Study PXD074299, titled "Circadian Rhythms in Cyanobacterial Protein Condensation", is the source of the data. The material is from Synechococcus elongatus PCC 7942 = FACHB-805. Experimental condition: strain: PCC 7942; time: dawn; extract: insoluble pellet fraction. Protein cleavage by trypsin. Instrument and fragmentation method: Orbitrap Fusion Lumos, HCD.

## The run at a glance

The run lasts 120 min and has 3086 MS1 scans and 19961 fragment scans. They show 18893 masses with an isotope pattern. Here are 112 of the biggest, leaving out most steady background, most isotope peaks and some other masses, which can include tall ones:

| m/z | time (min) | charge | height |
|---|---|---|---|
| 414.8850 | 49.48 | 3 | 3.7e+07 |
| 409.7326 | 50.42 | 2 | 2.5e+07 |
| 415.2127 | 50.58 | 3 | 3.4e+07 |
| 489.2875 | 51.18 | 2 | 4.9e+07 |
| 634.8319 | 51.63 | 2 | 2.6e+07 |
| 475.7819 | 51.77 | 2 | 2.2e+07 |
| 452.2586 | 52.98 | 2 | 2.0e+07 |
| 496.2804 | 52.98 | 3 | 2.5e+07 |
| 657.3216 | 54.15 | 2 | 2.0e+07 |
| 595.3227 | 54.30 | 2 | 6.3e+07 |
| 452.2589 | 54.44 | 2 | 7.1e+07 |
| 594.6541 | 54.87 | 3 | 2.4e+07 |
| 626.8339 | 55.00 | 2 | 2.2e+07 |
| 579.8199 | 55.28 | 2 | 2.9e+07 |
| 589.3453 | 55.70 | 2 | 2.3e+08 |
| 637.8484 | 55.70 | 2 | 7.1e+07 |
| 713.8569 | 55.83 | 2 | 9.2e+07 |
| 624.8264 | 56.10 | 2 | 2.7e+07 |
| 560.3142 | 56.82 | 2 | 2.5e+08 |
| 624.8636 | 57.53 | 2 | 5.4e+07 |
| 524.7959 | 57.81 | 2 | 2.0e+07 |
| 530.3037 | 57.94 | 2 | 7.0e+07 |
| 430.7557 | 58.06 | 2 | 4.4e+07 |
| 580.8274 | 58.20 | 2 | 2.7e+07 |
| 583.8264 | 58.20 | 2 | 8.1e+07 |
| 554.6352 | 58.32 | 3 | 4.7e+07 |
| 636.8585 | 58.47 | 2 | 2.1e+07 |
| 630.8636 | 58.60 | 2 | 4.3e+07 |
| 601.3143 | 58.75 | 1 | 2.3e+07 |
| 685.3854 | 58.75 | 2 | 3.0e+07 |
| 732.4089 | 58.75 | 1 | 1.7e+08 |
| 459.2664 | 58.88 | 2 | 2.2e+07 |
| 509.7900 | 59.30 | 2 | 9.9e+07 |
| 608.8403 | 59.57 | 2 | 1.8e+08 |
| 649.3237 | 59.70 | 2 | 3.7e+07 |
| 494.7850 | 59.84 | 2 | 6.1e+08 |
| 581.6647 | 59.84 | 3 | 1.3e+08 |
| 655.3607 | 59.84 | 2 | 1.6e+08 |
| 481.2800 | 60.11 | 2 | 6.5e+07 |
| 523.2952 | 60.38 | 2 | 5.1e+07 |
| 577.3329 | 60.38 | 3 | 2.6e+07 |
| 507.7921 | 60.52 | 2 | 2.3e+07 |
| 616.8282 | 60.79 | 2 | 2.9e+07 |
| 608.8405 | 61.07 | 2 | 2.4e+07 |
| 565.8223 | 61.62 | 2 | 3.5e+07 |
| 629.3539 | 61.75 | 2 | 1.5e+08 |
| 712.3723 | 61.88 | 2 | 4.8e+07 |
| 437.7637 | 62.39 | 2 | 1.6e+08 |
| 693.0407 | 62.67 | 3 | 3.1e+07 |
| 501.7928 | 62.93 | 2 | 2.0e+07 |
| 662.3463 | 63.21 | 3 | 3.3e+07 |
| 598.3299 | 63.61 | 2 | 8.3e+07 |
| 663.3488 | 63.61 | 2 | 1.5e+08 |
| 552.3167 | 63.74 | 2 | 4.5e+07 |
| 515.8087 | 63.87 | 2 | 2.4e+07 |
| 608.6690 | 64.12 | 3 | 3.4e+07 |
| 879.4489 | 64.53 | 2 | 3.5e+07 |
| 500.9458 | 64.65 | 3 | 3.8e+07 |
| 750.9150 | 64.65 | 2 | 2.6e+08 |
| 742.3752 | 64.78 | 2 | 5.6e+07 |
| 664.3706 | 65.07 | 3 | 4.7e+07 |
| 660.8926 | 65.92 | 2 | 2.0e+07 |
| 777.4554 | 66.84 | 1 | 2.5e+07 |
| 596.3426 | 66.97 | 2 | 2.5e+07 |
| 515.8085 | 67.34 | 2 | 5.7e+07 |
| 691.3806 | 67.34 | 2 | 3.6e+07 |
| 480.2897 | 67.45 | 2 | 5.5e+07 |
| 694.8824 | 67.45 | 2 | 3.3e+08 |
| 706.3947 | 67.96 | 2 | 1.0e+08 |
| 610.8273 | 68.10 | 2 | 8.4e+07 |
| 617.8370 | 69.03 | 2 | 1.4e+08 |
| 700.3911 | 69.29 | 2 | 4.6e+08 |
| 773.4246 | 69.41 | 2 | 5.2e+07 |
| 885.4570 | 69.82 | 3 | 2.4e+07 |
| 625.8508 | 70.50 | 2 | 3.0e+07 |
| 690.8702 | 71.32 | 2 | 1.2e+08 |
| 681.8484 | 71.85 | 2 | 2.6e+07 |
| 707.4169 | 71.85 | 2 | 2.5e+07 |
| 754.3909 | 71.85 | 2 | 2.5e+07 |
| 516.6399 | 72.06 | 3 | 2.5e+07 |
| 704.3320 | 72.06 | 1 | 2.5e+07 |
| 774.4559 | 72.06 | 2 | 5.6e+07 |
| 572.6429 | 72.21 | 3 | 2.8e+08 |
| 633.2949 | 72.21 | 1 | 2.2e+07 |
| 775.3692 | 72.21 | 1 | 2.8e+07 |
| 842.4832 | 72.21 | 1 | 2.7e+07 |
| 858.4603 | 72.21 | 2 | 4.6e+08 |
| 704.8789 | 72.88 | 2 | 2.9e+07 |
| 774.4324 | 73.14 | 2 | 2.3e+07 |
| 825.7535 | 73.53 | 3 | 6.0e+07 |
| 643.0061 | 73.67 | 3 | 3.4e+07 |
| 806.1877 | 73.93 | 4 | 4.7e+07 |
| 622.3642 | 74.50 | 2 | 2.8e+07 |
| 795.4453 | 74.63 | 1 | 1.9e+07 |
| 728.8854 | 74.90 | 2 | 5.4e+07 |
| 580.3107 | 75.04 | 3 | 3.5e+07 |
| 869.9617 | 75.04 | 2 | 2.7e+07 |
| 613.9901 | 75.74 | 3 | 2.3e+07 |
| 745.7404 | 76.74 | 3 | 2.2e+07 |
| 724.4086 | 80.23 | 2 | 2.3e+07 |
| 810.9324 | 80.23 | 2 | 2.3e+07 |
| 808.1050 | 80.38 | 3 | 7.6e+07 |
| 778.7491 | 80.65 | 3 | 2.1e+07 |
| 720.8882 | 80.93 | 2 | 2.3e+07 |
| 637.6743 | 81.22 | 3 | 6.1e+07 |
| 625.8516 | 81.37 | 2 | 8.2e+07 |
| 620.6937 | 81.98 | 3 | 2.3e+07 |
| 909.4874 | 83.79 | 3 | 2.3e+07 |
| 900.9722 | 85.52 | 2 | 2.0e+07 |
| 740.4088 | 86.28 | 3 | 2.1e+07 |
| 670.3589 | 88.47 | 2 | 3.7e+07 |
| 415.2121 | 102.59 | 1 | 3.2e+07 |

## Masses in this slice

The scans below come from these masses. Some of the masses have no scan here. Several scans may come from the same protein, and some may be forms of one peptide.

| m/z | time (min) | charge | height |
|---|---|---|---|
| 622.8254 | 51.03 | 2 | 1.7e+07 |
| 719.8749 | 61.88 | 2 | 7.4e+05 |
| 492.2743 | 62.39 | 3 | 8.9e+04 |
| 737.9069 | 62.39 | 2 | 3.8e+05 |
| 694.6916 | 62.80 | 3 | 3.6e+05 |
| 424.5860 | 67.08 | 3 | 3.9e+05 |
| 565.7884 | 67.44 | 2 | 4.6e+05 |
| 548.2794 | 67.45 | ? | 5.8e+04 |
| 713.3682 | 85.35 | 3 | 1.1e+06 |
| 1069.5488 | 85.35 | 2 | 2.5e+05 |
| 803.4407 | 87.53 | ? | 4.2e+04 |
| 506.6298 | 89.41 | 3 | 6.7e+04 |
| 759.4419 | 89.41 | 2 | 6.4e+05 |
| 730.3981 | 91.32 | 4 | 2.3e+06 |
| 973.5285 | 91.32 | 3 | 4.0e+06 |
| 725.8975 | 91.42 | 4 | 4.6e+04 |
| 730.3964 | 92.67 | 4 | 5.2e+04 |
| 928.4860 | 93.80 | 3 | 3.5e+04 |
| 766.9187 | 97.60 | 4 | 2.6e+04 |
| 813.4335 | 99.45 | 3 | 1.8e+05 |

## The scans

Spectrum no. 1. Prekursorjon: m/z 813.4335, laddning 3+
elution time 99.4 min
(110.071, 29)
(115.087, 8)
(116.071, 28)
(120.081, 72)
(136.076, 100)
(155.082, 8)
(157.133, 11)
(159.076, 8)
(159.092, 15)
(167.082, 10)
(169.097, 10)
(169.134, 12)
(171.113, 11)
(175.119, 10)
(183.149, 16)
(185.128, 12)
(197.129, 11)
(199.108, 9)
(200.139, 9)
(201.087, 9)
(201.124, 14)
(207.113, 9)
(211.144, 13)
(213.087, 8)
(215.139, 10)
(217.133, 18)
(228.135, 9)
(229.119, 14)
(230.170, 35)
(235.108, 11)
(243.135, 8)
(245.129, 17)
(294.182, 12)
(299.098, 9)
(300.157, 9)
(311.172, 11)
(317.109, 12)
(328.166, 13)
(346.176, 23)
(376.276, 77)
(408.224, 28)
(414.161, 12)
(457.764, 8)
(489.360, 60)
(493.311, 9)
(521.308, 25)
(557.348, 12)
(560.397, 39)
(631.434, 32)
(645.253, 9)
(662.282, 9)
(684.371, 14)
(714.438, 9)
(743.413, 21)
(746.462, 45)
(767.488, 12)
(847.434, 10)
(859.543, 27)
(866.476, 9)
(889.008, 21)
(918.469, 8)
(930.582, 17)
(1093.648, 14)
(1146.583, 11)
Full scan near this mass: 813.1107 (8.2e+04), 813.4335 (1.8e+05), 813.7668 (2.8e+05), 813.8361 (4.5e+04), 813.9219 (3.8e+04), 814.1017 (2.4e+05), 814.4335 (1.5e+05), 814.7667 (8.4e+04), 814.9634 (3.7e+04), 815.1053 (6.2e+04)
Proposed peptides:
1. DSNPFTPPVNLYYALDAALK[TMT6plex] (almost certain, 99%)
Protein: Serine--glyoxylate transaminase (Synpcc7942_0191, Q31RU6)
Fragment ions:
(110.071, 29) "none"
(115.087, 8) "none"
(116.071, 28) "none"
(120.081, 72) "Imm-F"
(136.076, 100) "Imm-Y"
(155.082, 8) "none"
(157.133, 11) "internal AL-28"
(159.076, 8) "none"
(159.092, 15) "none"
(167.082, 10) "none"
(169.097, 10) "none"
(169.134, 12) "internal PV-28"
(171.113, 11) "internal TP-28"
(175.119, 10) "none"
(183.149, 16) "none"
(185.128, 12) "internal AL"
(197.129, 11) "internal PV"
(199.108, 9) "internal TP"
(200.139, 9) "internal NL-28"
(201.087, 9) "none"
(201.124, 14) "internal LD-28"
(207.113, 9) "internal YA-28"
(211.144, 13) "none"
(213.087, 8) "none"
(215.139, 10) "none"
(217.133, 18) "internal PF-28"
(228.135, 9) "internal NL"
(229.119, 14) "internal LD"
(230.170, 35) "tag ion"
(235.108, 11) "internal YA"
(243.135, 8) "none"
(245.129, 17) "internal PF"
(294.182, 12) "internal PPV"
(299.098, 9) "b3-18"
(300.157, 9) "internal ALD"
(311.172, 11) "internal PVN"
(317.109, 12) "b3"
(328.166, 13) "internal PFT-18"
(346.176, 23) "internal PFT"
(376.276, 77) "y1"
(408.224, 28) "internal PPVN"
(414.161, 12) "b4"
(457.764, 8) "none"
(489.360, 60) "y2"
(493.311, 9) "none"
(521.308, 25) "internal PPVNL"
(557.348, 12) "none"
(560.397, 39) "y3"
(631.434, 32) "y4"
(645.253, 9) "b6-17"
(662.282, 9) "b6"
(684.371, 14) "internal PPVNLY"
(714.438, 9) "none"
(743.413, 21) "none"
(746.462, 45) "y5"
(767.488, 12) "none"
(847.434, 10) "none"
(859.543, 27) "y6"
(866.476, 9) "none"
(889.008, 21) "y14^2"
(918.469, 8) "none"
(930.582, 17) "y7"
(1093.648, 14) "y8"
(1146.583, 11) "none"

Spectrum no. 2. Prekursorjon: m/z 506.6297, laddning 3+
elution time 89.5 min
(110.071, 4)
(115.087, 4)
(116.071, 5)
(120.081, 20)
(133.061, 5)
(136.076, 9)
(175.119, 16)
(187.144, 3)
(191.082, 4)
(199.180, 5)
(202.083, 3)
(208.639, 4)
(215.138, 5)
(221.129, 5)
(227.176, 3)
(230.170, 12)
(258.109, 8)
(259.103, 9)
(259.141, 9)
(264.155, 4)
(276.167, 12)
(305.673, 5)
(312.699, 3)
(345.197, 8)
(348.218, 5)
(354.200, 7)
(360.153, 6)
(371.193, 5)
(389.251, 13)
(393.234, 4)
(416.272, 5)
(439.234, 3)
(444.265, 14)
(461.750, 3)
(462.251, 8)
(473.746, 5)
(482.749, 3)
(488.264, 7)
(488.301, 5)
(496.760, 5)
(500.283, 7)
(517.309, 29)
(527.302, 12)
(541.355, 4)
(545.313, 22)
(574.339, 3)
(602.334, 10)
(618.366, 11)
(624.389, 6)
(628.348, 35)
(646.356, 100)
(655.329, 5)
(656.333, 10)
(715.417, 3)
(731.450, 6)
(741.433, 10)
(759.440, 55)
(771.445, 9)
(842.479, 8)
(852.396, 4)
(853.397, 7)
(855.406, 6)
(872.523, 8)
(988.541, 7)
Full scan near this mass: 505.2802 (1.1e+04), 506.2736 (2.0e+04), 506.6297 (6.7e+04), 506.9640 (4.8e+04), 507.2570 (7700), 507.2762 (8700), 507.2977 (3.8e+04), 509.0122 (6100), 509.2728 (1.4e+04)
Proposed peptides:
1. [TMT6plex]-DVTTLIEQITR (almost certain, 99%)
Protein: Diguanylate cyclase/phosphodiesterase with PAS/PAC and GAF sensor(S) (Synpcc7942_1158, Q31P31)
Fragment ions:
(110.071, 4) "none"
(115.087, 4) "none"
(116.071, 5) "none"
(120.081, 20) "none"
(133.061, 5) "none"
(136.076, 9) "none"
(175.119, 16) "y1"
(187.144, 3) "internal TL-28"
(191.082, 4) "none"
(199.180, 5) "internal LI-28"
(202.083, 3) "none"
(208.639, 4) "none"
(215.138, 5) "internal TL"
(221.129, 5) "none"
(227.176, 3) "internal LI"
(230.170, 12) "tag ion"
(258.109, 8) "internal EQ"
(259.103, 9) "none"
(259.141, 9) "y2-17"
(264.155, 4) "none"
(276.167, 12) "y2"
(305.673, 5) "none"
(312.699, 3) "none"
(345.197, 8) "b1"
(348.218, 5) "none"
(354.200, 7) "none"
(360.153, 6) "none"
(371.193, 5) "internal IEQ"
(389.251, 13) "y3"
(393.234, 4) "none"
(416.272, 5) "a2"
(439.234, 3) "none"
(444.265, 14) "b2"
(461.750, 3) "none"
(462.251, 8) "none"
(473.746, 5) "none"
(482.749, 3) "none"
(488.264, 7) "none"
(488.301, 5) "none"
(496.760, 5) "none"
(500.283, 7) "y4-17"
(517.309, 29) "y4"
(527.302, 12) "b3-18"
(541.355, 4) "none"
(545.313, 22) "b3"
(574.339, 3) "none"
(602.334, 10) "none"
(618.366, 11) "a4"
(624.389, 6) "none"
(628.348, 35) "b4-18"
(646.356, 100) "b4"
(655.329, 5) "none"
(656.333, 10) "none"
(715.417, 3) "none"
(731.450, 6) "a5"
(741.433, 10) "b5-18"
(759.440, 55) "b5"
(771.445, 9) "none"
(842.479, 8) "none"
(852.396, 4) "none"
(853.397, 7) "none"
(855.406, 6) "none"
(872.523, 8) "b6"
(988.541, 7) "none"

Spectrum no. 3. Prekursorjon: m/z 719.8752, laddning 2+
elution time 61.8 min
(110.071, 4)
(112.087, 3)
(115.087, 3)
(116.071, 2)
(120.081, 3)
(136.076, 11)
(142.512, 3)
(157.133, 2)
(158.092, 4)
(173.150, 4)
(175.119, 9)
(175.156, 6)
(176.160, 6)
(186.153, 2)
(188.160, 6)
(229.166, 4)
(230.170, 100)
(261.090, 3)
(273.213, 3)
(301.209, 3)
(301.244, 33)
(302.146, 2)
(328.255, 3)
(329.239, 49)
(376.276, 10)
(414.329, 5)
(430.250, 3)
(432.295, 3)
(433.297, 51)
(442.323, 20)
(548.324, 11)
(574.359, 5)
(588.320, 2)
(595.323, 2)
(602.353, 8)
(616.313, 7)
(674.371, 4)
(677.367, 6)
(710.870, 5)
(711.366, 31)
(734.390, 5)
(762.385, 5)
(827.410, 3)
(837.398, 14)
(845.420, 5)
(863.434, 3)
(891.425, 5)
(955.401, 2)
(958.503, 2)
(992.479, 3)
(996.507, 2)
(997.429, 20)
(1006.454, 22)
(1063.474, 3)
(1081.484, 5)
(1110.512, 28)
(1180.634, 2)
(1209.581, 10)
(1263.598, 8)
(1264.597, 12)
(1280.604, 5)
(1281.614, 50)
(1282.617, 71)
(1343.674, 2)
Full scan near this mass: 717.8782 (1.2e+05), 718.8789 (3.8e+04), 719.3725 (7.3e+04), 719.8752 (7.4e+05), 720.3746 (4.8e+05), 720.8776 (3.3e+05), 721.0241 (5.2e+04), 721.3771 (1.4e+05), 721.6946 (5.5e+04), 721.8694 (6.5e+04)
Proposed peptides:
1. [TMT6plex]-VLC[Carbamidomethyl]C[Carbamidomethyl]EN[Deamidated]GK[TMT6plex] (almost certain, 99%)
Protein: Serine--glyoxylate transaminase (Synpcc7942_0191, Q31RU6)
Fragment ions:
(110.071, 4) "none"
(112.087, 3) "none"
(115.087, 3) "none"
(116.071, 2) "none"
(120.081, 3) "none"
(136.076, 11) "none"
(142.512, 3) "none"
(157.133, 2) "none"
(158.092, 4) "none"
(173.150, 4) "none"
(175.119, 9) "none"
(175.156, 6) "none"
(176.160, 6) "none"
(186.153, 2) "none"
(188.160, 6) "none"
(229.166, 4) "none"
(230.170, 100) "tag ion"
(261.090, 3) "none"
(273.213, 3) "none"
(301.209, 3) "none"
(301.244, 33) "a1"
(302.146, 2) "none"
(328.255, 3) "none"
(329.239, 49) "b1"
(376.276, 10) "y1"
(414.329, 5) "a2"
(430.250, 3) "none"
(432.295, 3) "none"
(433.297, 51) "y2"
(442.323, 20) "b2"
(548.324, 11) "y3"
(574.359, 5) "a3"
(588.320, 2) "none"
(595.323, 2) "none"
(602.353, 8) "b3"
(616.313, 7) "none"
(674.371, 4) "none"
(677.367, 6) "y4"
(710.870, 5) "precursor-18^2"
(711.366, 31) "precursor-17^2"
(734.390, 5) "a4"
(762.385, 5) "b4"
(827.410, 3) "none"
(837.398, 14) "y5"
(845.420, 5) "none"
(863.434, 3) "a5"
(891.425, 5) "b5"
(955.401, 2) "none"
(958.503, 2) "none"
(992.479, 3) "none"
(996.507, 2) "none"
(997.429, 20) "y6"
(1006.454, 22) "b6"
(1063.474, 3) "b7"
(1081.484, 5) "none"
(1110.512, 28) "y7"
(1180.634, 2) "none"
(1209.581, 10) "none"
(1263.598, 8) "none"
(1264.597, 12) "none"
(1280.604, 5) "none"
(1281.614, 50) "none"
(1282.617, 71) "none"
(1343.674, 2) "none"

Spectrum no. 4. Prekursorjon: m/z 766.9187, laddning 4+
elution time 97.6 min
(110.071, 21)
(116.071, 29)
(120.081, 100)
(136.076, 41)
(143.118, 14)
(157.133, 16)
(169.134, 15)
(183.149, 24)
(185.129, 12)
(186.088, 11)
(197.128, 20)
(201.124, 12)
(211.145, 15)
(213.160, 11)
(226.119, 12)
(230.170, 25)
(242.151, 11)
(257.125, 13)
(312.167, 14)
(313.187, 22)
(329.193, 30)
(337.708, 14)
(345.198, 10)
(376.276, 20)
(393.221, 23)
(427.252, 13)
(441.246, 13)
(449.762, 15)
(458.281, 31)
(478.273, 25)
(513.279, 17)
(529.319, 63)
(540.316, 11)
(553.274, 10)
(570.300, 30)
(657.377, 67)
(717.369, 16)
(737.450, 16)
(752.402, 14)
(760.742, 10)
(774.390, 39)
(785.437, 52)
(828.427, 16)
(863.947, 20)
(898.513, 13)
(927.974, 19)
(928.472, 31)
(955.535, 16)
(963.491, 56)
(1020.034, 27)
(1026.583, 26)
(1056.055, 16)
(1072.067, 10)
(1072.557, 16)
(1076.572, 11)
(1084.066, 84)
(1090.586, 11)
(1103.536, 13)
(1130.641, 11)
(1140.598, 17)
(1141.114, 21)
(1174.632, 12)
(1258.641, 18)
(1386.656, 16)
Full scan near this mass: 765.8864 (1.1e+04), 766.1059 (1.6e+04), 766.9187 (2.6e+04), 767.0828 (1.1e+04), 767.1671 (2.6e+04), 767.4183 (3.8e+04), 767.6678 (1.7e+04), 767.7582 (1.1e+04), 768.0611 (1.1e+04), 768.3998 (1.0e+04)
Proposed peptides:
1. [TMT6plex]-DIAQQLGAIAQALRPADESLGFGPSPGR (almost certain, 99%)
Protein: Uncharacterized protein (Synpcc7942_0100, Q31S37)
Fragment ions:
(110.071, 21) "none"
(116.071, 29) "none"
(120.081, 100) "Imm-F"
(136.076, 41) "none"
(143.118, 14) "none"
(157.133, 16) "internal IA-28"
(169.134, 15) "none"
(183.149, 24) "none"
(185.129, 12) "internal IA"
(186.088, 11) "none"
(197.128, 20) "none"
(201.124, 12) "internal SL"
(211.145, 15) "none"
(213.160, 11) "none"
(226.119, 12) "none"
(230.170, 25) "tag ion"
(242.151, 11) "internal QL"
(257.125, 13) "internal QQ"
(312.167, 14) "y3-17"
(313.187, 22) "internal IAQ"
(329.193, 30) "y3"
(337.708, 14) "none"
(345.198, 10) "b1"
(376.276, 20) "none"
(393.221, 23) "none"
(427.252, 13) "none"
(441.246, 13) "internal IAQQ"
(449.762, 15) "none"
(458.281, 31) "b2"
(478.273, 25) "none"
(513.279, 17) "y5"
(529.319, 63) "b3"
(540.316, 11) "none"
(553.274, 10) "y6-17"
(570.300, 30) "y6"
(657.377, 67) "b4"
(717.369, 16) "y7"
(737.450, 16) "none"
(752.402, 14) "none"
(760.742, 10) "y23^3"
(774.390, 39) "y8"
(785.437, 52) "b5"
(828.427, 16) "y16^2"
(863.947, 20) "y17^2"
(898.513, 13) "b6"
(927.974, 19) "y18^2"
(928.472, 31) "y18^2 iso1"
(955.535, 16) "b7"
(963.491, 56) "y19^2"
(1020.034, 27) "y20^2"
(1026.583, 26) "b8"
(1056.055, 16) "none"
(1072.067, 10) "none"
(1072.557, 16) "none"
(1076.572, 11) "none"
(1084.066, 84) "y22^2"
(1090.586, 11) "none"
(1103.536, 13) "y11"
(1130.641, 11) "none"
(1140.598, 17) "y23^2"
(1141.114, 21) "y23^2 iso1"
(1174.632, 12) "b21^2"
(1258.641, 18) "none"
(1386.656, 16) "y14"

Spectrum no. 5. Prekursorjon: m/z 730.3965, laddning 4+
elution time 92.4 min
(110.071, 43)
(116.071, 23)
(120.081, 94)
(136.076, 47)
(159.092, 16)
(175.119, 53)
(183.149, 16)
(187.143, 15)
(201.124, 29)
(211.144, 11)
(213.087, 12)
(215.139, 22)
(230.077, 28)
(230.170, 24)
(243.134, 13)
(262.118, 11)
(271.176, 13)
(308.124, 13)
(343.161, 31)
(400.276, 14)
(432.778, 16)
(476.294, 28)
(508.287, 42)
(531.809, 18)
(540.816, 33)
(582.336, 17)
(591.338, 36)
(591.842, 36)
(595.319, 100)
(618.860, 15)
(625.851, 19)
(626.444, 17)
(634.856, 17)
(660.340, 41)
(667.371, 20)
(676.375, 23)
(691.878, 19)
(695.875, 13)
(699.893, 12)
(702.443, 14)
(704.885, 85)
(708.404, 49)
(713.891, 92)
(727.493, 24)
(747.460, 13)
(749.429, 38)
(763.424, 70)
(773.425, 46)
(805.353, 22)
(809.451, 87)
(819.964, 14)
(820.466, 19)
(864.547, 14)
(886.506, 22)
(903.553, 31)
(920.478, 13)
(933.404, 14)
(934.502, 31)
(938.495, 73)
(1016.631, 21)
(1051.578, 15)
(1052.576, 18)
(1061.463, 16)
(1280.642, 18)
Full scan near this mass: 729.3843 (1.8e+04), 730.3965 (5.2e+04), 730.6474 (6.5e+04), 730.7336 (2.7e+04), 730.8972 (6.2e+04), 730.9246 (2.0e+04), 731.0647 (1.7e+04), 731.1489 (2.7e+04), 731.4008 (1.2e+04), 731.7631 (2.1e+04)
Proposed peptides:
1. [TMT6plex]-AVILTHSETSTGVINDLETISGYIR (almost certain, 99%)
Protein: Serine--glyoxylate transaminase (Synpcc7942_0191, Q31RU6)
Fragment ions:
(110.071, 43) "Imm-H"
(116.071, 23) "none"
(120.081, 94) "none"
(136.076, 47) "Imm-Y"
(159.092, 16) "none"
(175.119, 53) "y1"
(183.149, 16) "none"
(187.143, 15) "internal LT-28"
(201.124, 29) "internal IS"
(211.144, 11) "none"
(213.087, 12) "none"
(215.139, 22) "internal LT"
(230.077, 28) "internal ND"
(230.170, 24) "tag ion"
(243.134, 13) "internal LE"
(262.118, 11) "none"
(271.176, 13) "y2-17"
(308.124, 13) "internal SGY"
(343.161, 31) "internal IND"
(400.276, 14) "b2"
(432.778, 16) "b6^2"
(476.294, 28) "b7^2"
(508.287, 42) "y4"
(531.809, 18) "b8-18^2"
(540.816, 33) "b8^2"
(582.336, 17) "b9-18^2"
(591.338, 36) "b9^2"
(591.842, 36) "b9^2 iso1"
(595.319, 100) "y5"
(618.860, 15) "none"
(625.851, 19) "b10-18^2"
(626.444, 17) "b4"
(634.856, 17) "b10^2"
(660.340, 41) "none"
(667.371, 20) "none"
(676.375, 23) "b11-18^2"
(691.878, 19) "none"
(695.875, 13) "none"
(699.893, 12) "none"
(702.443, 14) "none"
(704.885, 85) "b12-18^2"
(708.404, 49) "y6"
(713.891, 92) "b12^2"
(727.493, 24) "b5"
(747.460, 13) "none"
(749.429, 38) "none"
(763.424, 70) "b13^2"
(773.425, 46) "none"
(805.353, 22) "none"
(809.451, 87) "y7"
(819.964, 14) "b14^2"
(820.466, 19) "b14^2 iso1"
(864.547, 14) "b6"
(886.506, 22) "none"
(903.553, 31) "none"
(920.478, 13) "y8-18"
(933.404, 14) "none"
(934.502, 31) "b16^2"
(938.495, 73) "y8"
(1016.631, 21) "none"
(1051.578, 15) "y9"
(1052.576, 18) "y9 iso1"
(1061.463, 16) "none"
(1280.642, 18) "y11"

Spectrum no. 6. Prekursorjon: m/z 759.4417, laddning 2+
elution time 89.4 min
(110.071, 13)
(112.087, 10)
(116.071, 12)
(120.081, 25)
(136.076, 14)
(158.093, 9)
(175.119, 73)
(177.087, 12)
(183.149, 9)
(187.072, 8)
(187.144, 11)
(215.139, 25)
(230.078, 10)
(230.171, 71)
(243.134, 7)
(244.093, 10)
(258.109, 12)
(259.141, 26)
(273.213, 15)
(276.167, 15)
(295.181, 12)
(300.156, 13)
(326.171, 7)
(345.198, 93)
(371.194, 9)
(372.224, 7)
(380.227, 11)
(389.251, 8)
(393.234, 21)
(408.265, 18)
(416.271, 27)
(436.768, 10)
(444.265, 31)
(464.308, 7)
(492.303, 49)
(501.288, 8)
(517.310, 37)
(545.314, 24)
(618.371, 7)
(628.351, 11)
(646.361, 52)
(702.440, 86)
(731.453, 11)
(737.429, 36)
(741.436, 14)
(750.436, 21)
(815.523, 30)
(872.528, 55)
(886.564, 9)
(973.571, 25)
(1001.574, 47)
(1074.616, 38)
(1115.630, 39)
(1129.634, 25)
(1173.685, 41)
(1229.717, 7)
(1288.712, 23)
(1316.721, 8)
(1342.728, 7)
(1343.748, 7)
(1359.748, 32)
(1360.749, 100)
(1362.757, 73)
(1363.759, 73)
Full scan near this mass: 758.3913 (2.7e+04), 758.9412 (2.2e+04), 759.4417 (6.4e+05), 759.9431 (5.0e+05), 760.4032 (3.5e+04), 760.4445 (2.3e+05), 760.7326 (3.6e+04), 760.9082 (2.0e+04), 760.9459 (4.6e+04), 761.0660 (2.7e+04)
Same neutral mass as scan 2, in a different charge state and at about the same time. Recurring here: that scan's b2, b3, b4, b6, y1, y2, y3 and y4.
Proposed peptides:
1. [TMT6plex]-DVTTLIEQITR (almost certain, 99%)
Protein: Diguanylate cyclase/phosphodiesterase with PAS/PAC and GAF sensor(S) (Synpcc7942_1158, Q31P31)
Fragment ions:
(110.071, 13) "none"
(112.087, 10) "Imm-R-17"
(116.071, 12) "none"
(120.081, 25) "none"
(136.076, 14) "none"
(158.093, 9) "y1-17"
(175.119, 73) "y1"
(177.087, 12) "none"
(183.149, 9) "none"
(187.072, 8) "none"
(187.144, 11) "internal TL-28"
(215.139, 25) "internal TL"
(230.078, 10) "none"
(230.171, 71) "tag ion"
(243.134, 7) "internal IE"
(244.093, 10) "none"
(258.109, 12) "internal EQ"
(259.141, 26) "y2-17"
(273.213, 15) "none"
(276.167, 15) "y2"
(295.181, 12) "none"
(300.156, 13) "none"
(326.171, 7) "none"
(345.198, 93) "b1"
(371.194, 9) "internal IEQ"
(372.224, 7) "y3-17"
(380.227, 11) "none"
(389.251, 8) "y3"
(393.234, 21) "none"
(408.265, 18) "none"
(416.271, 27) "a2"
(436.768, 10) "y7^2"
(444.265, 31) "b2"
(464.308, 7) "none"
(492.303, 49) "none"
(501.288, 8) "none"
(517.310, 37) "y4"
(545.314, 24) "b3"
(618.371, 7) "a4"
(628.351, 11) "b4-18"
(646.361, 52) "b4"
(702.440, 86) "none"
(731.453, 11) "none"
(737.429, 36) "none"
(741.436, 14) "b5-18"
(750.436, 21) "precursor-18^2"
(815.523, 30) "none"
(872.528, 55) "b6"
(886.564, 9) "none"
(973.571, 25) "y8"
(1001.574, 47) "b7"
(1074.616, 38) "y9"
(1115.630, 39) "none"
(1129.634, 25) "b8"
(1173.685, 41) "y10"
(1229.717, 7) "none"
(1288.712, 23) "none"
(1316.721, 8) "none"
(1342.728, 7) "none"
(1343.748, 7) "none"
(1359.748, 32) "none"
(1360.749, 100) "none"
(1362.757, 73) "none"
(1363.759, 73) "none"

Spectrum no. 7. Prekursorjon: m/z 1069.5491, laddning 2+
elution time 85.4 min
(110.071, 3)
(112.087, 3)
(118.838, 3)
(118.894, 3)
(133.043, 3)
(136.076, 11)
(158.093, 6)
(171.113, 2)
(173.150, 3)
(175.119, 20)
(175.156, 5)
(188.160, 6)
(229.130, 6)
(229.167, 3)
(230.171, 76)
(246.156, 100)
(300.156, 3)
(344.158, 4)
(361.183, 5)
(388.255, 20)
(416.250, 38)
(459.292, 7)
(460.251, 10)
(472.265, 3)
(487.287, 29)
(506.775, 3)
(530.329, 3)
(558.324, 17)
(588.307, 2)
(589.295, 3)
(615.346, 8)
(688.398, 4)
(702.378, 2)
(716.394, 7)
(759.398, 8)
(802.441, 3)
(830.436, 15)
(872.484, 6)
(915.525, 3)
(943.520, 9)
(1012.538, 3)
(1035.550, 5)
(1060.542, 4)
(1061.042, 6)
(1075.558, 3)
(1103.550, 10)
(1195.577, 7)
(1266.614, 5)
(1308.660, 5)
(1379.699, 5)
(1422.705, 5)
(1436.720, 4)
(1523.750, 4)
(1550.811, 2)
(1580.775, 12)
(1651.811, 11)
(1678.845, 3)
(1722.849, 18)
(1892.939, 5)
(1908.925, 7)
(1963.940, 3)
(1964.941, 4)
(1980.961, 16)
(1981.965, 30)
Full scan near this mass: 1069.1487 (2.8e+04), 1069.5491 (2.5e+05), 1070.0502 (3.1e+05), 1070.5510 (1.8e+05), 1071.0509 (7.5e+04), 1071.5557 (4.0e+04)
Proposed peptides:
1. [TMT6plex]-WAAGTNLC[Carbamidomethyl]YLGLEVDAR (almost certain, 99%)
Protein: N-acetyl-gamma-glutamyl-phosphate reductase (argC, Q31NA6)
Fragment ions:
(110.071, 3) "none"
(112.087, 3) "Imm-R-17"
(118.838, 3) "none"
(118.894, 3) "none"
(133.043, 3) "Imm-C(cam)"
(136.076, 11) "Imm-Y"
(158.093, 6) "y1-17"
(171.113, 2) "internal LG"
(173.150, 3) "none"
(175.119, 20) "y1"
(175.156, 5) "none"
(188.160, 6) "none"
(229.130, 6) "y2-17"
(229.167, 3) "none"
(230.171, 76) "tag ion"
(246.156, 100) "y2"
(300.156, 3) "internal GLE"
(344.158, 4) "y3-17"
(361.183, 5) "y3"
(388.255, 20) "a1"
(416.250, 38) "b1"
(459.292, 7) "a2"
(460.251, 10) "y4"
(472.265, 3) "none"
(487.287, 29) "b2"
(506.775, 3) "none"
(530.329, 3) "a3"
(558.324, 17) "b3"
(588.307, 2) "none"
(589.295, 3) "y5"
(615.346, 8) "b4"
(688.398, 4) "a5"
(702.378, 2) "y6"
(716.394, 7) "b5"
(759.398, 8) "y7"
(802.441, 3) "a6"
(830.436, 15) "b6"
(872.484, 6) "y8"
(915.525, 3) "a7"
(943.520, 9) "b7"
(1012.538, 3) "none"
(1035.550, 5) "y9"
(1060.542, 4) "precursor-18^2"
(1061.042, 6) "precursor-17^2"
(1075.558, 3) "a8"
(1103.550, 10) "b8"
(1195.577, 7) "y10"
(1266.614, 5) "b9"
(1308.660, 5) "y11"
(1379.699, 5) "b10"
(1422.705, 5) "y12"
(1436.720, 4) "b11"
(1523.750, 4) "y13"
(1550.811, 2) "none"
(1580.775, 12) "y14"
(1651.811, 11) "y15"
(1678.845, 3) "b13"
(1722.849, 18) "y16"
(1892.939, 5) "b15"
(1908.925, 7) "none"
(1963.940, 3) "none"
(1964.941, 4) "none"
(1980.961, 16) "none"
(1981.965, 30) "none"

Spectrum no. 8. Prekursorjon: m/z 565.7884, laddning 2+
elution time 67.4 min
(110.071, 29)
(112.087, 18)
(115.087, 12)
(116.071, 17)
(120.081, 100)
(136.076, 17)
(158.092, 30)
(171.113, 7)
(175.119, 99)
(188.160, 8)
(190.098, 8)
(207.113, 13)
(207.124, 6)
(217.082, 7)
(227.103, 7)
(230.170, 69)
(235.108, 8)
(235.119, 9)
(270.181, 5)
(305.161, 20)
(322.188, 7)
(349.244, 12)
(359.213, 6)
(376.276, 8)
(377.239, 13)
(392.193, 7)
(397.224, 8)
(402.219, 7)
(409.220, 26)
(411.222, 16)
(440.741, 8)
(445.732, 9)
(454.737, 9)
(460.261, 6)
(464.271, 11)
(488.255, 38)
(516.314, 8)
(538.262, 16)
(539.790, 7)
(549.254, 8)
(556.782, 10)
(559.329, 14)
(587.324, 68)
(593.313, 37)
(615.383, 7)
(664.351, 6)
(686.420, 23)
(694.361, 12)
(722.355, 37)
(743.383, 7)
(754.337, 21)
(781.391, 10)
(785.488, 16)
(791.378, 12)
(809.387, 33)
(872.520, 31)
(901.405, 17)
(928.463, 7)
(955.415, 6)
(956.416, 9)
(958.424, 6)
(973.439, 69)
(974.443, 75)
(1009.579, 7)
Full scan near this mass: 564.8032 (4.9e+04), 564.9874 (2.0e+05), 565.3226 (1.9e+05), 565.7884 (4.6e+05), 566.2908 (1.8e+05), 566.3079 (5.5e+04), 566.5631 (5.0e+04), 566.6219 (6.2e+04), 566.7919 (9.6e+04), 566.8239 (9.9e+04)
Proposed peptides:
1. [TMT6plex]-FSEESFR (almost certain, 99%)
Protein: Serine--tRNA ligase (serS, Q8GMR7)
Fragment ions:
(110.071, 29) "none"
(112.087, 18) "Imm-R-17"
(115.087, 12) "none"
(116.071, 17) "none"
(120.081, 100) "Imm-F"
(136.076, 17) "none"
(158.092, 30) "y1-17"
(171.113, 7) "none"
(175.119, 99) "y1"
(188.160, 8) "none"
(190.098, 8) "none"
(207.113, 13) "none"
(207.124, 6) "none"
(217.082, 7) "none"
(227.103, 7) "none"
(230.170, 69) "tag ion"
(235.108, 8) "none"
(235.119, 9) "none"
(270.181, 5) "none"
(305.161, 20) "y2-17"
(322.188, 7) "y2"
(349.244, 12) "a1"
(359.213, 6) "none"
(376.276, 8) "none"
(377.239, 13) "b1"
(392.193, 7) "y3-17"
(397.224, 8) "none"
(402.219, 7) "none"
(409.220, 26) "y3"
(411.222, 16) "none"
(440.741, 8) "none"
(445.732, 9) "none"
(454.737, 9) "none"
(460.261, 6) "none"
(464.271, 11) "b2"
(488.255, 38) "none"
(516.314, 8) "none"
(538.262, 16) "y4"
(539.790, 7) "none"
(549.254, 8) "none"
(556.782, 10) "precursor-18^2"
(559.329, 14) "none"
(587.324, 68) "none"
(593.313, 37) "b3"
(615.383, 7) "none"
(664.351, 6) "none"
(686.420, 23) "none"
(694.361, 12) "a4"
(722.355, 37) "b4"
(743.383, 7) "none"
(754.337, 21) "y6"
(781.391, 10) "a5"
(785.488, 16) "none"
(791.378, 12) "b5-18"
(809.387, 33) "b5"
(872.520, 31) "none"
(901.405, 17) "none"
(928.463, 7) "none"
(955.415, 6) "none"
(956.416, 9) "none"
(958.424, 6) "none"
(973.439, 69) "none"
(974.443, 75) "none"
(1009.579, 7) "none"

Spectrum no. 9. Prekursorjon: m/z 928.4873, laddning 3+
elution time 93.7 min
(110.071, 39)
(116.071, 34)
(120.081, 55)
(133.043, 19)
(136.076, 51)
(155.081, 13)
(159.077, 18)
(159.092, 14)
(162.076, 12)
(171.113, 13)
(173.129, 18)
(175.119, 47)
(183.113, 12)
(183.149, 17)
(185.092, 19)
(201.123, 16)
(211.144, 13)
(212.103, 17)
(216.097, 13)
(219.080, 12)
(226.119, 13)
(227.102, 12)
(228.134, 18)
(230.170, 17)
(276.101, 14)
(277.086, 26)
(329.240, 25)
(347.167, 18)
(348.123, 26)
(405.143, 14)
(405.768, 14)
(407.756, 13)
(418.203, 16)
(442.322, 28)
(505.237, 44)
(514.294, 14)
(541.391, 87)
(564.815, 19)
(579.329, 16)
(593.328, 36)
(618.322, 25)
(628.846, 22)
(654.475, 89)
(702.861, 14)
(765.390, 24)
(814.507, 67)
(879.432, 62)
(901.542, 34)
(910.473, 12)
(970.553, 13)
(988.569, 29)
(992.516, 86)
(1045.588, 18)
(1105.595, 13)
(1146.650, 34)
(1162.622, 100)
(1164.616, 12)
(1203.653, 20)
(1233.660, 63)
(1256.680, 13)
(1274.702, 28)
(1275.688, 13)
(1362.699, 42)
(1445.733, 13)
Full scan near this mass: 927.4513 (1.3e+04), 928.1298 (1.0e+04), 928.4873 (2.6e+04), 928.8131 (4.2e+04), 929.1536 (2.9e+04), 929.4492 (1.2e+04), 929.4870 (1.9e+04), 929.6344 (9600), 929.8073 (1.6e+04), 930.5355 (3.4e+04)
Proposed peptides:
1. [TMT6plex]-VLVLC[Carbamidomethyl]SSGTGAM[Oxidation]EAGIINFLSAGDR (highly likely, 90%)
Protein: Serine--glyoxylate transaminase (Synpcc7942_0191, Q31RU6)
Fragment ions:
(110.071, 39) "none"
(116.071, 34) "none"
(120.081, 55) "Imm-F"
(133.043, 19) "Imm-C(cam)"
(136.076, 51) "none"
(155.081, 13) "none"
(159.077, 18) "internal GT"
(159.092, 14) "none"
(162.076, 12) "none"
(171.113, 13) "internal GI"
(173.129, 18) "internal LS-28"
(175.119, 47) "y1"
(183.113, 12) "internal LS-18"
(183.149, 17) "none"
(185.092, 19) "none"
(201.123, 16) "internal LS"
(211.144, 13) "none"
(212.103, 17) "none"
(216.097, 13) "internal GTG"
(219.080, 12) "internal AM[Oxidation]"
(226.119, 13) "none"
(227.102, 12) "none"
(228.134, 18) "internal IN"
(230.170, 17) "tag ion"
(276.101, 14) "internal GAM[Oxidation]"
(277.086, 26) "internal M[Oxidation]E"
(329.240, 25) "b1"
(347.167, 18) "y3"
(348.123, 26) "internal AM[Oxidation]E"
(405.143, 14) "internal GAM[Oxidation]E"
(405.768, 14) "none"
(407.756, 13) "none"
(418.203, 16) "y4"
(442.322, 28) "b2"
(505.237, 44) "y5"
(514.294, 14) "none"
(541.391, 87) "b3"
(564.815, 19) "none"
(579.329, 16) "none"
(593.328, 36) "none"
(618.322, 25) "y6"
(628.846, 22) "none"
(654.475, 89) "b4"
(702.861, 14) "none"
(765.390, 24) "y7"
(814.507, 67) "b5"
(879.432, 62) "y8"
(901.542, 34) "b6"
(910.473, 12) "none"
(970.553, 13) "b7-18"
(988.569, 29) "b7"
(992.516, 86) "y9"
(1045.588, 18) "b8"
(1105.595, 13) "y10"
(1146.650, 34) "b9"
(1162.622, 100) "y11"
(1164.616, 12) "none"
(1203.653, 20) "b10"
(1233.660, 63) "y12"
(1256.680, 13) "b11-18"
(1274.702, 28) "b11"
(1275.688, 13) "b11 iso1"
(1362.699, 42) "y13"
(1445.733, 13) "y14-64"

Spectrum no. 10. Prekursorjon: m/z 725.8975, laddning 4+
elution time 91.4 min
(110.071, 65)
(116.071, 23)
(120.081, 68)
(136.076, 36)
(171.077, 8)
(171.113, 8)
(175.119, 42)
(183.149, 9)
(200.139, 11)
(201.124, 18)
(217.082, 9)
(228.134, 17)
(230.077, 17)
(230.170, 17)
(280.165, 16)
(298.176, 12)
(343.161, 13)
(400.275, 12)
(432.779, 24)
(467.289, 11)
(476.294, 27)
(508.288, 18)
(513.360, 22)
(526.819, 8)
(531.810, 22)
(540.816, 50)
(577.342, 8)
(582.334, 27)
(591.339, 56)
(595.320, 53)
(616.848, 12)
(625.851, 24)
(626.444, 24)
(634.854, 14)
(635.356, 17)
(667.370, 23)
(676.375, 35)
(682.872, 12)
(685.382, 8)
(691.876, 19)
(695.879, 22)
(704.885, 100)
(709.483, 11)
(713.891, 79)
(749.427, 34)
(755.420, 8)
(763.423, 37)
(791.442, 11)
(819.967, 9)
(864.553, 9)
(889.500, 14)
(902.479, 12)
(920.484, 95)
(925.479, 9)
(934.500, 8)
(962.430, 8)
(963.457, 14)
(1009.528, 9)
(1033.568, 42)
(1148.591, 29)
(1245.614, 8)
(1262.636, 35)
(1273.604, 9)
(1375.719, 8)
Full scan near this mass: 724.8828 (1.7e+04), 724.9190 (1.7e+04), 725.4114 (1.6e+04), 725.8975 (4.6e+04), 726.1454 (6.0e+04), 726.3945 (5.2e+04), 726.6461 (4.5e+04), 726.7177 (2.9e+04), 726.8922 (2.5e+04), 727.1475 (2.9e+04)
Against scan 5, this peptide measures about 18.00 Da lighter. The peaks in common include that scan's b10^2, b12^2, b13^2, b14^2, b16^2, y1, y4 and y5. Shifted by that mass: scan 5's y7 to 791.442, y8 to 920.484, y9 to 1033.568, y11 to 1262.636.
Proposed peptides:
1. [TMT6plex]-AVILTHSETSTGVINDLET[Dehydrated]ISGYIR (more likely than not, 75%)
2. [TMT6plex]-AVILTHSETSTGVINDLE[Dehydrated]TISGYIR (less likely, 15%)
Positional isomers that this scan does not fully resolve.
Protein: Serine--glyoxylate transaminase (Synpcc7942_0191, Q31RU6)
Fragment ions for the first candidate:
(110.071, 65) "Imm-H"
(116.071, 23) "none"
(120.081, 68) "none"
(136.076, 36) "Imm-Y"
(171.077, 8) "none"
(171.113, 8) "none"
(175.119, 42) "y1"
(183.149, 9) "none"
(200.139, 11) "internal IN-28"
(201.124, 18) "internal IS"
(217.082, 9) "internal SE"
(228.134, 17) "internal IN"
(230.077, 17) "internal ND"
(230.170, 17) "tag ion"
(280.165, 16) "none"
(298.176, 12) "none"
(343.161, 13) "internal IND"
(400.275, 12) "b2"
(432.779, 24) "b6^2"
(467.289, 11) "b7-18^2"
(476.294, 27) "b7^2"
(508.288, 18) "y4"
(513.360, 22) "b3"
(526.819, 8) "none"
(531.810, 22) "b8-18^2"
(540.816, 50) "b8^2"
(577.342, 8) "none"
(582.334, 27) "b9-18^2"
(591.339, 56) "b9^2"
(595.320, 53) "y5"
(616.848, 12) "none"
(625.851, 24) "b10-18^2"
(626.444, 24) "b4"
(634.854, 14) "b10^2"
(635.356, 17) "b10^2 iso1"
(667.370, 23) "none"
(676.375, 35) "b11-18^2"
(682.872, 12) "none"
(685.382, 8) "b11^2"
(691.876, 19) "none"
(695.879, 22) "none"
(704.885, 100) "b12-18^2"
(709.483, 11) "b5-18"
(713.891, 79) "b12^2"
(749.427, 34) "none"
(755.420, 8) "none"
(763.423, 37) "b13^2"
(791.442, 11) "y7"
(819.967, 9) "b14^2"
(864.553, 9) "b6"
(889.500, 14) "none"
(902.479, 12) "y8-18"
(920.484, 95) "y8"
(925.479, 9) "none"
(934.500, 8) "b16^2"
(962.430, 8) "none"
(963.457, 14) "none"
(1009.528, 9) "none"
(1033.568, 42) "y9"
(1148.591, 29) "y10"
(1245.614, 8) "y11-17"
(1262.636, 35) "y11"
(1273.604, 9) "none"
(1375.719, 8) "y12"

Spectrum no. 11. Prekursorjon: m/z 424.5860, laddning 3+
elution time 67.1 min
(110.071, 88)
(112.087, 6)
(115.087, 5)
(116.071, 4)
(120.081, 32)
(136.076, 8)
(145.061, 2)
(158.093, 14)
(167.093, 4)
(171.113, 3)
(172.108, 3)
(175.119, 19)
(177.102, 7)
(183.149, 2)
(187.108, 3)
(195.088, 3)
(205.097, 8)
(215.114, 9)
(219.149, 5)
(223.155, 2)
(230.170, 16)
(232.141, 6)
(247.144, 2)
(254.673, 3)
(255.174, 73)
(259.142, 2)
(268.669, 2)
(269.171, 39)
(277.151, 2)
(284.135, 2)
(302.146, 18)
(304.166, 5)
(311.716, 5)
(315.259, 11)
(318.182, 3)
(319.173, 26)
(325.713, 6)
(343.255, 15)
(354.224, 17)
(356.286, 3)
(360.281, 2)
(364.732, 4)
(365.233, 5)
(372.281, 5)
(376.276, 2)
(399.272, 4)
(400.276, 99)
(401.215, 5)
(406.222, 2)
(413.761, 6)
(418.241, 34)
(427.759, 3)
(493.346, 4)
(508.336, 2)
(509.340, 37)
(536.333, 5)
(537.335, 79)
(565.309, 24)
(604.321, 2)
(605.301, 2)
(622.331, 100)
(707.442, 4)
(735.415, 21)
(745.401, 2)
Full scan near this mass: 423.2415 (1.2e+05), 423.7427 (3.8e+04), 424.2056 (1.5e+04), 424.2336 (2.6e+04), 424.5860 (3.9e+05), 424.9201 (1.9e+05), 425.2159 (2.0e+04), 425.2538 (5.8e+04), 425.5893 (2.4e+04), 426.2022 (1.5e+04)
Proposed peptides:
1. [TMT6plex]-IGHLGFVSGR (almost certain, 99%)
Protein: Serine--glyoxylate transaminase (Synpcc7942_0191, Q31RU6)
Fragment ions:
(110.071, 88) "Imm-H"
(112.087, 6) "Imm-R-17"
(115.087, 5) "none"
(116.071, 4) "none"
(120.081, 32) "Imm-F"
(136.076, 8) "none"
(145.061, 2) "internal SG"
(158.093, 14) "y1-17"
(167.093, 4) "internal GH-28"
(171.113, 3) "internal LG"
(172.108, 3) "none"
(175.119, 19) "y1"
(177.102, 7) "internal GF-28"
(183.149, 2) "none"
(187.108, 3) "internal VS"
(195.088, 3) "internal GH"
(205.097, 8) "internal GF"
(215.114, 9) "y2-17"
(219.149, 5) "internal FV-28"
(223.155, 2) "none"
(230.170, 16) "tag ion"
(232.141, 6) "y2"
(247.144, 2) "internal FV"
(254.673, 3) "none"
(255.174, 73) "none"
(259.142, 2) "none"
(268.669, 2) "none"
(269.171, 39) "b3^2"
(277.151, 2) "none"
(284.135, 2) "none"
(302.146, 18) "y3-17"
(304.166, 5) "internal GFV"
(311.716, 5) "none"
(315.259, 11) "a1"
(318.182, 3) "internal LGF"
(319.173, 26) "y3"
(325.713, 6) "b4^2"
(343.255, 15) "b1"
(354.224, 17) "b5^2"
(356.286, 3) "none"
(360.281, 2) "none"
(364.732, 4) "none"
(365.233, 5) "none"
(372.281, 5) "a2"
(376.276, 2) "none"
(399.272, 4) "none"
(400.276, 99) "b2"
(401.215, 5) "y4-17"
(406.222, 2) "none"
(413.761, 6) "none"
(418.241, 34) "y4"
(427.759, 3) "b6^2"
(493.346, 4) "none"
(508.336, 2) "none"
(509.340, 37) "a3"
(536.333, 5) "none"
(537.335, 79) "b3"
(565.309, 24) "y5"
(604.321, 2) "y6-18"
(605.301, 2) "y6-17"
(622.331, 100) "y6"
(707.442, 4) "b5"
(735.415, 21) "y7"
(745.401, 2) "none"

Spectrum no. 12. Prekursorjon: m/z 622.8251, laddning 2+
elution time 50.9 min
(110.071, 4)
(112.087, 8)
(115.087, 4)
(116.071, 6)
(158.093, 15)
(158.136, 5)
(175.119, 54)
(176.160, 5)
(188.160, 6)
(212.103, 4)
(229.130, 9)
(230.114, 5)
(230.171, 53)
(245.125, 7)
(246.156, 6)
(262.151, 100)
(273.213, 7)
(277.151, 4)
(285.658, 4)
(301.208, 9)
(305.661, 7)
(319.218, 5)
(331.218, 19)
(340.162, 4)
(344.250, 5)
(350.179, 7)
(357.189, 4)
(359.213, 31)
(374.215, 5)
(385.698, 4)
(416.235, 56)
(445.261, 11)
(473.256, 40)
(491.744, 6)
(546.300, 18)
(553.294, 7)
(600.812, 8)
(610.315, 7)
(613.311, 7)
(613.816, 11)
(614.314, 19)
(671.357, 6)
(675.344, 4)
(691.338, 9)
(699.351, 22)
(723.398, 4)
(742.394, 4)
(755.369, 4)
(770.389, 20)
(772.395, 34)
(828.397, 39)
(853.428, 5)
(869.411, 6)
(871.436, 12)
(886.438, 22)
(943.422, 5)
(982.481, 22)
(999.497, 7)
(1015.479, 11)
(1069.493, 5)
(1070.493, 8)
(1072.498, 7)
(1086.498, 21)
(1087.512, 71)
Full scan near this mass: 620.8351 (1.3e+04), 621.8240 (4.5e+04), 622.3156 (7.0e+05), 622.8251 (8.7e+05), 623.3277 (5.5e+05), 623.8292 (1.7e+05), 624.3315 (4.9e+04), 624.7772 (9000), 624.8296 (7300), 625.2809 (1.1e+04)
Proposed peptides:
1. [TMT6plex]-ENPEATQAR (almost certain, 99%)
Protein: Serine--tRNA ligase (serS, Q8GMR7)
Fragment ions:
(110.071, 4) "none"
(112.087, 8) "Imm-R-17"
(115.087, 4) "none"
(116.071, 6) "none"
(158.093, 15) "y1-17"
(158.136, 5) "none"
(175.119, 54) "y1"
(176.160, 5) "none"
(188.160, 6) "none"
(212.103, 4) "internal NP"
(229.130, 9) "y2-17"
(230.114, 5) "internal TQ"
(230.171, 53) "tag ion"
(245.125, 7) "none"
(246.156, 6) "y2"
(262.151, 100) "none"
(273.213, 7) "none"
(277.151, 4) "none"
(285.658, 4) "none"
(301.208, 9) "none"
(305.661, 7) "none"
(319.218, 5) "none"
(331.218, 19) "a1"
(340.162, 4) "none"
(344.250, 5) "none"
(350.179, 7) "none"
(357.189, 4) "y3-17"
(359.213, 31) "b1"
(374.215, 5) "y3"
(385.698, 4) "none"
(416.235, 56) "none"
(445.261, 11) "a2"
(473.256, 40) "b2"
(491.744, 6) "none"
(546.300, 18) "y5"
(553.294, 7) "none"
(600.812, 8) "none"
(610.315, 7) "none"
(613.311, 7) "none"
(613.816, 11) "precursor-18^2"
(614.314, 19) "precursor-17^2"
(671.357, 6) "a4"
(675.344, 4) "y6"
(691.338, 9) "none"
(699.351, 22) "b4"
(723.398, 4) "none"
(742.394, 4) "a5"
(755.369, 4) "y7-17"
(770.389, 20) "b5"
(772.395, 34) "y7"
(828.397, 39) "none"
(853.428, 5) "b6-18"
(869.411, 6) "y8-17"
(871.436, 12) "b6"
(886.438, 22) "y8"
(943.422, 5) "none"
(982.481, 22) "none"
(999.497, 7) "b7"
(1015.479, 11) "none"
(1069.493, 5) "none"
(1070.493, 8) "none"
(1072.498, 7) "none"
(1086.498, 21) "none"
(1087.512, 71) "none"

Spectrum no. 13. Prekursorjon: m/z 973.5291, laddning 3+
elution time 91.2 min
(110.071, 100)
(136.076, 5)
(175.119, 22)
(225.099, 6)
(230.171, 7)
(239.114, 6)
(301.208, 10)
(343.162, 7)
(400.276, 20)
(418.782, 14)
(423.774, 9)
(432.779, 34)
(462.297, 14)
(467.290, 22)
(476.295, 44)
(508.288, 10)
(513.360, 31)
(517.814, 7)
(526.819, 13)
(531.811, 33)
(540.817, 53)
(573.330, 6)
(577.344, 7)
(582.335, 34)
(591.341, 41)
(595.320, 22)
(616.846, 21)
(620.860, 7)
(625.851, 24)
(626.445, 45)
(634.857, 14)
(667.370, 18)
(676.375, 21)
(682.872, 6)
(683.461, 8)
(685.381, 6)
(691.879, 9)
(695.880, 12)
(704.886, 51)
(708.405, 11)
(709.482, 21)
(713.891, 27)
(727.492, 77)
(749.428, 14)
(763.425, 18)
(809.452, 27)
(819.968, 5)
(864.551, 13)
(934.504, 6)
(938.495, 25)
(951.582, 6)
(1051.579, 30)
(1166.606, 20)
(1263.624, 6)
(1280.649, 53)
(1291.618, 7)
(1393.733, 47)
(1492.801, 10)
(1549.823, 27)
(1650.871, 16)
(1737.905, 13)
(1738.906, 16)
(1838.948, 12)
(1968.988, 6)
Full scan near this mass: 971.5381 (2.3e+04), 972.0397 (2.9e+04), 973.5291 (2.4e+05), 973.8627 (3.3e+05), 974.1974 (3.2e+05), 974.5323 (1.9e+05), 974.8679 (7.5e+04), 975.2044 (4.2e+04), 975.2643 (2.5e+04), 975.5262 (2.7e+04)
Same neutral mass as scan 5, at another charge. Shared peaks include scan 5's y1, y4, y5, y6, y7, y8, y9 and y11.
Proposed peptides:
1. [TMT6plex]-AVILTHSETSTGVINDLETISGYIR (almost certain, 99%)
Protein: Serine--glyoxylate transaminase (Synpcc7942_0191, Q31RU6)
Fragment ions:
(110.071, 100) "Imm-H"
(136.076, 5) "Imm-Y"
(175.119, 22) "y1"
(225.099, 6) "internal HS"
(230.171, 7) "tag ion"
(239.114, 6) "internal TH"
(301.208, 10) "b1"
(343.162, 7) "internal IND"
(400.276, 20) "b2"
(418.782, 14) "none"
(423.774, 9) "b6-18^2"
(432.779, 34) "b6^2"
(462.297, 14) "none"
(467.290, 22) "b7-18^2"
(476.295, 44) "b7^2"
(508.288, 10) "y4"
(513.360, 31) "b3"
(517.814, 7) "none"
(526.819, 13) "none"
(531.811, 33) "b8-18^2"
(540.817, 53) "b8^2"
(573.330, 6) "none"
(577.344, 7) "none"
(582.335, 34) "b9-18^2"
(591.341, 41) "b9^2"
(595.320, 22) "y5"
(616.846, 21) "none"
(620.860, 7) "none"
(625.851, 24) "b10-18^2"
(626.445, 45) "b4"
(634.857, 14) "b10^2"
(667.370, 18) "none"
(676.375, 21) "b11-18^2"
(682.872, 6) "none"
(683.461, 8) "none"
(685.381, 6) "b11^2"
(691.879, 9) "none"
(695.880, 12) "none"
(704.886, 51) "b12-18^2"
(708.405, 11) "y6"
(709.482, 21) "b5-18"
(713.891, 27) "b12^2"
(727.492, 77) "b5"
(749.428, 14) "none"
(763.425, 18) "b13^2"
(809.452, 27) "y7"
(819.968, 5) "b14^2"
(864.551, 13) "b6"
(934.504, 6) "b16^2"
(938.495, 25) "y8"
(951.582, 6) "b7"
(1051.579, 30) "y9"
(1166.606, 20) "y10"
(1263.624, 6) "y11-17"
(1280.649, 53) "y11"
(1291.618, 7) "none"
(1393.733, 47) "y12"
(1492.801, 10) "y13"
(1549.823, 27) "y14"
(1650.871, 16) "y15"
(1737.905, 13) "y16"
(1738.906, 16) "y16 iso1"
(1838.948, 12) "y17"
(1968.988, 6) "none"

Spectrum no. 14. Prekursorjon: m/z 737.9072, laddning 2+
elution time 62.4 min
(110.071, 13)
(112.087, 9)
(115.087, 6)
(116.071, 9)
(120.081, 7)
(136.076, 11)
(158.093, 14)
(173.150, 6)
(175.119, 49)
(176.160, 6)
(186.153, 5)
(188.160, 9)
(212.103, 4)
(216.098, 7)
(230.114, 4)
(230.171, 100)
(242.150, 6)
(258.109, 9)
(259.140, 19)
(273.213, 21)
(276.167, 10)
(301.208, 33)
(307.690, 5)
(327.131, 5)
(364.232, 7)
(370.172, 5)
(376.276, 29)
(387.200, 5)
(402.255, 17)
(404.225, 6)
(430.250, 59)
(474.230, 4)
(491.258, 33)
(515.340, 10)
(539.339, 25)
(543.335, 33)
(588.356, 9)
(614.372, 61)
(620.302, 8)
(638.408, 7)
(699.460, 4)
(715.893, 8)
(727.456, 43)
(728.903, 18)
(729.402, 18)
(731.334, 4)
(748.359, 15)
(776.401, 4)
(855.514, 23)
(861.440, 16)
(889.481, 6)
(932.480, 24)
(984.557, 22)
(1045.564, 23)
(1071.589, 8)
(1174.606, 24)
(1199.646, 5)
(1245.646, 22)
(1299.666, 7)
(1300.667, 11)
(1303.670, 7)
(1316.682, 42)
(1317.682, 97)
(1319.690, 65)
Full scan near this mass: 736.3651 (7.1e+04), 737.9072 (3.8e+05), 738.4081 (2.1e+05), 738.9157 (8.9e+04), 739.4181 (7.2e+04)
Proposed peptides:
1. [TMT6plex]-AELALQESQTR (almost certain, 99%)
Protein: Diguanylate cyclase/phosphodiesterase with PAS/PAC and GAF sensor(S) (Synpcc7942_1158, Q31P31)
Fragment ions:
(110.071, 13) "none"
(112.087, 9) "Imm-R-17"
(115.087, 6) "none"
(116.071, 9) "none"
(120.081, 7) "none"
(136.076, 11) "none"
(158.093, 14) "y1-17"
(173.150, 6) "none"
(175.119, 49) "y1"
(176.160, 6) "none"
(186.153, 5) "none"
(188.160, 9) "none"
(212.103, 4) "internal QT-18"
(216.098, 7) "internal SQ"
(230.114, 4) "internal QT"
(230.171, 100) "tag ion"
(242.150, 6) "internal LQ"
(258.109, 9) "internal QE"
(259.140, 19) "y2-17"
(273.213, 21) "a1"
(276.167, 10) "y2"
(301.208, 33) "b1"
(307.690, 5) "none"
(327.131, 5) "none"
(364.232, 7) "none"
(370.172, 5) "none"
(376.276, 29) "none"
(387.200, 5) "y3-17"
(402.255, 17) "a2"
(404.225, 6) "y3"
(430.250, 59) "b2"
(474.230, 4) "y4-17"
(491.258, 33) "y4"
(515.340, 10) "a3"
(539.339, 25) "none"
(543.335, 33) "b3"
(588.356, 9) "none"
(614.372, 61) "b4"
(620.302, 8) "y5"
(638.408, 7) "none"
(699.460, 4) "a5"
(715.893, 8) "none"
(727.456, 43) "b5"
(728.903, 18) "precursor-18^2"
(729.402, 18) "precursor-18^2 iso1"
(731.334, 4) "y6-17"
(748.359, 15) "y6"
(776.401, 4) "none"
(855.514, 23) "b6"
(861.440, 16) "y7"
(889.481, 6) "none"
(932.480, 24) "y8"
(984.557, 22) "b7"
(1045.564, 23) "y9"
(1071.589, 8) "b8"
(1174.606, 24) "y10"
(1199.646, 5) "b9"
(1245.646, 22) "none"
(1299.666, 7) "none"
(1300.667, 11) "none"
(1303.670, 7) "none"
(1316.682, 42) "none"
(1317.682, 97) "none"
(1319.690, 65) "none"

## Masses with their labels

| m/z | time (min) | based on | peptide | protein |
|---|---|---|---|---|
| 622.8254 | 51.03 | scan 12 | [TMT6plex]-ENPEATQAR | serS |
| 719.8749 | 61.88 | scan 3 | [TMT6plex]-VLC[Carbamidomethyl]C[Carbamidomethyl]EN[Deamidated]GK[TMT6plex] | Serine--glyoxylate transaminase (Q31RU6) |
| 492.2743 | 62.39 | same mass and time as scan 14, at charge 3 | [TMT6plex]-AELALQESQTR | Diguanylate cyclase/phosphodiesterase with PAS/PAC and GAF sensor(S) (Q31P31) |
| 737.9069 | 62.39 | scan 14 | [TMT6plex]-AELALQESQTR | Diguanylate cyclase/phosphodiesterase with PAS/PAC and GAF sensor(S) (Q31P31) |
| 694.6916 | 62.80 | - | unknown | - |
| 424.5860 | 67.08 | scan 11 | [TMT6plex]-IGHLGFVSGR | Serine--glyoxylate transaminase (Q31RU6) |
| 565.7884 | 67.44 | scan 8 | [TMT6plex]-FSEESFR | serS |
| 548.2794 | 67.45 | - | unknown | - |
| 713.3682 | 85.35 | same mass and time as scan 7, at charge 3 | [TMT6plex]-WAAGTNLC[Carbamidomethyl]YLGLEVDAR | argC |
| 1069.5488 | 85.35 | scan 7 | [TMT6plex]-WAAGTNLC[Carbamidomethyl]YLGLEVDAR | argC |
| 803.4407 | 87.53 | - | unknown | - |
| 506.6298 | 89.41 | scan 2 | [TMT6plex]-DVTTLIEQITR | Diguanylate cyclase/phosphodiesterase with PAS/PAC and GAF sensor(S) (Q31P31) |
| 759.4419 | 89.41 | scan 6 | [TMT6plex]-DVTTLIEQITR | Diguanylate cyclase/phosphodiesterase with PAS/PAC and GAF sensor(S) (Q31P31) |
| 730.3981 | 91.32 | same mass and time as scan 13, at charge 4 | [TMT6plex]-AVILTHSETSTGVINDLETISGYIR | Serine--glyoxylate transaminase (Q31RU6) |
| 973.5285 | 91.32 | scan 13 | [TMT6plex]-AVILTHSETSTGVINDLETISGYIR | Serine--glyoxylate transaminase (Q31RU6) |
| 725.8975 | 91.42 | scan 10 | [TMT6plex]-AVILTHSETSTGVINDLET[Dehydrated]ISGYIR (site uncertain) | Serine--glyoxylate transaminase (Q31RU6) |
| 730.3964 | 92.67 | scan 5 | [TMT6plex]-AVILTHSETSTGVINDLETISGYIR | Serine--glyoxylate transaminase (Q31RU6) |
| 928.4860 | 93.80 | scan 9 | [TMT6plex]-VLVLC[Carbamidomethyl]SSGTGAM[Oxidation]EAGIINFLSAGDR | Serine--glyoxylate transaminase (Q31RU6) |
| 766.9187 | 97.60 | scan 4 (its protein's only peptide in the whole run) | [TMT6plex]-DIAQQLGAIAQALRPADESLGFGPSPGR | Uncharacterized protein (Q31S37) (rests on one peptide) |
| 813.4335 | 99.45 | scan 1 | DSNPFTPPVNLYYALDAALK[TMT6plex] | Serine--glyoxylate transaminase (Q31RU6) |

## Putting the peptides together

- Scans 1, 3, 5, 9, 10, 11 and 13: 5 peptides of Serine--glyoxylate transaminase (Synpcc7942_0191, Q31RU6). These scans cover residues 56-88, 134-158, 236-255 and 337-346 of its 382 residues.
- Scans 2, 6 and 14: 2 peptides of Diguanylate cyclase/phosphodiesterase with PAS/PAC and GAF sensor(S) (Synpcc7942_1158, Q31P31). These scans cover residues 170-180 and 354-364 of its 1047 residues.
- Scans 8 and 12: 2 peptides of Serine--tRNA ligase (serS, Q8GMR7). These scans cover residues 9-17 and 217-223 of its 428 residues.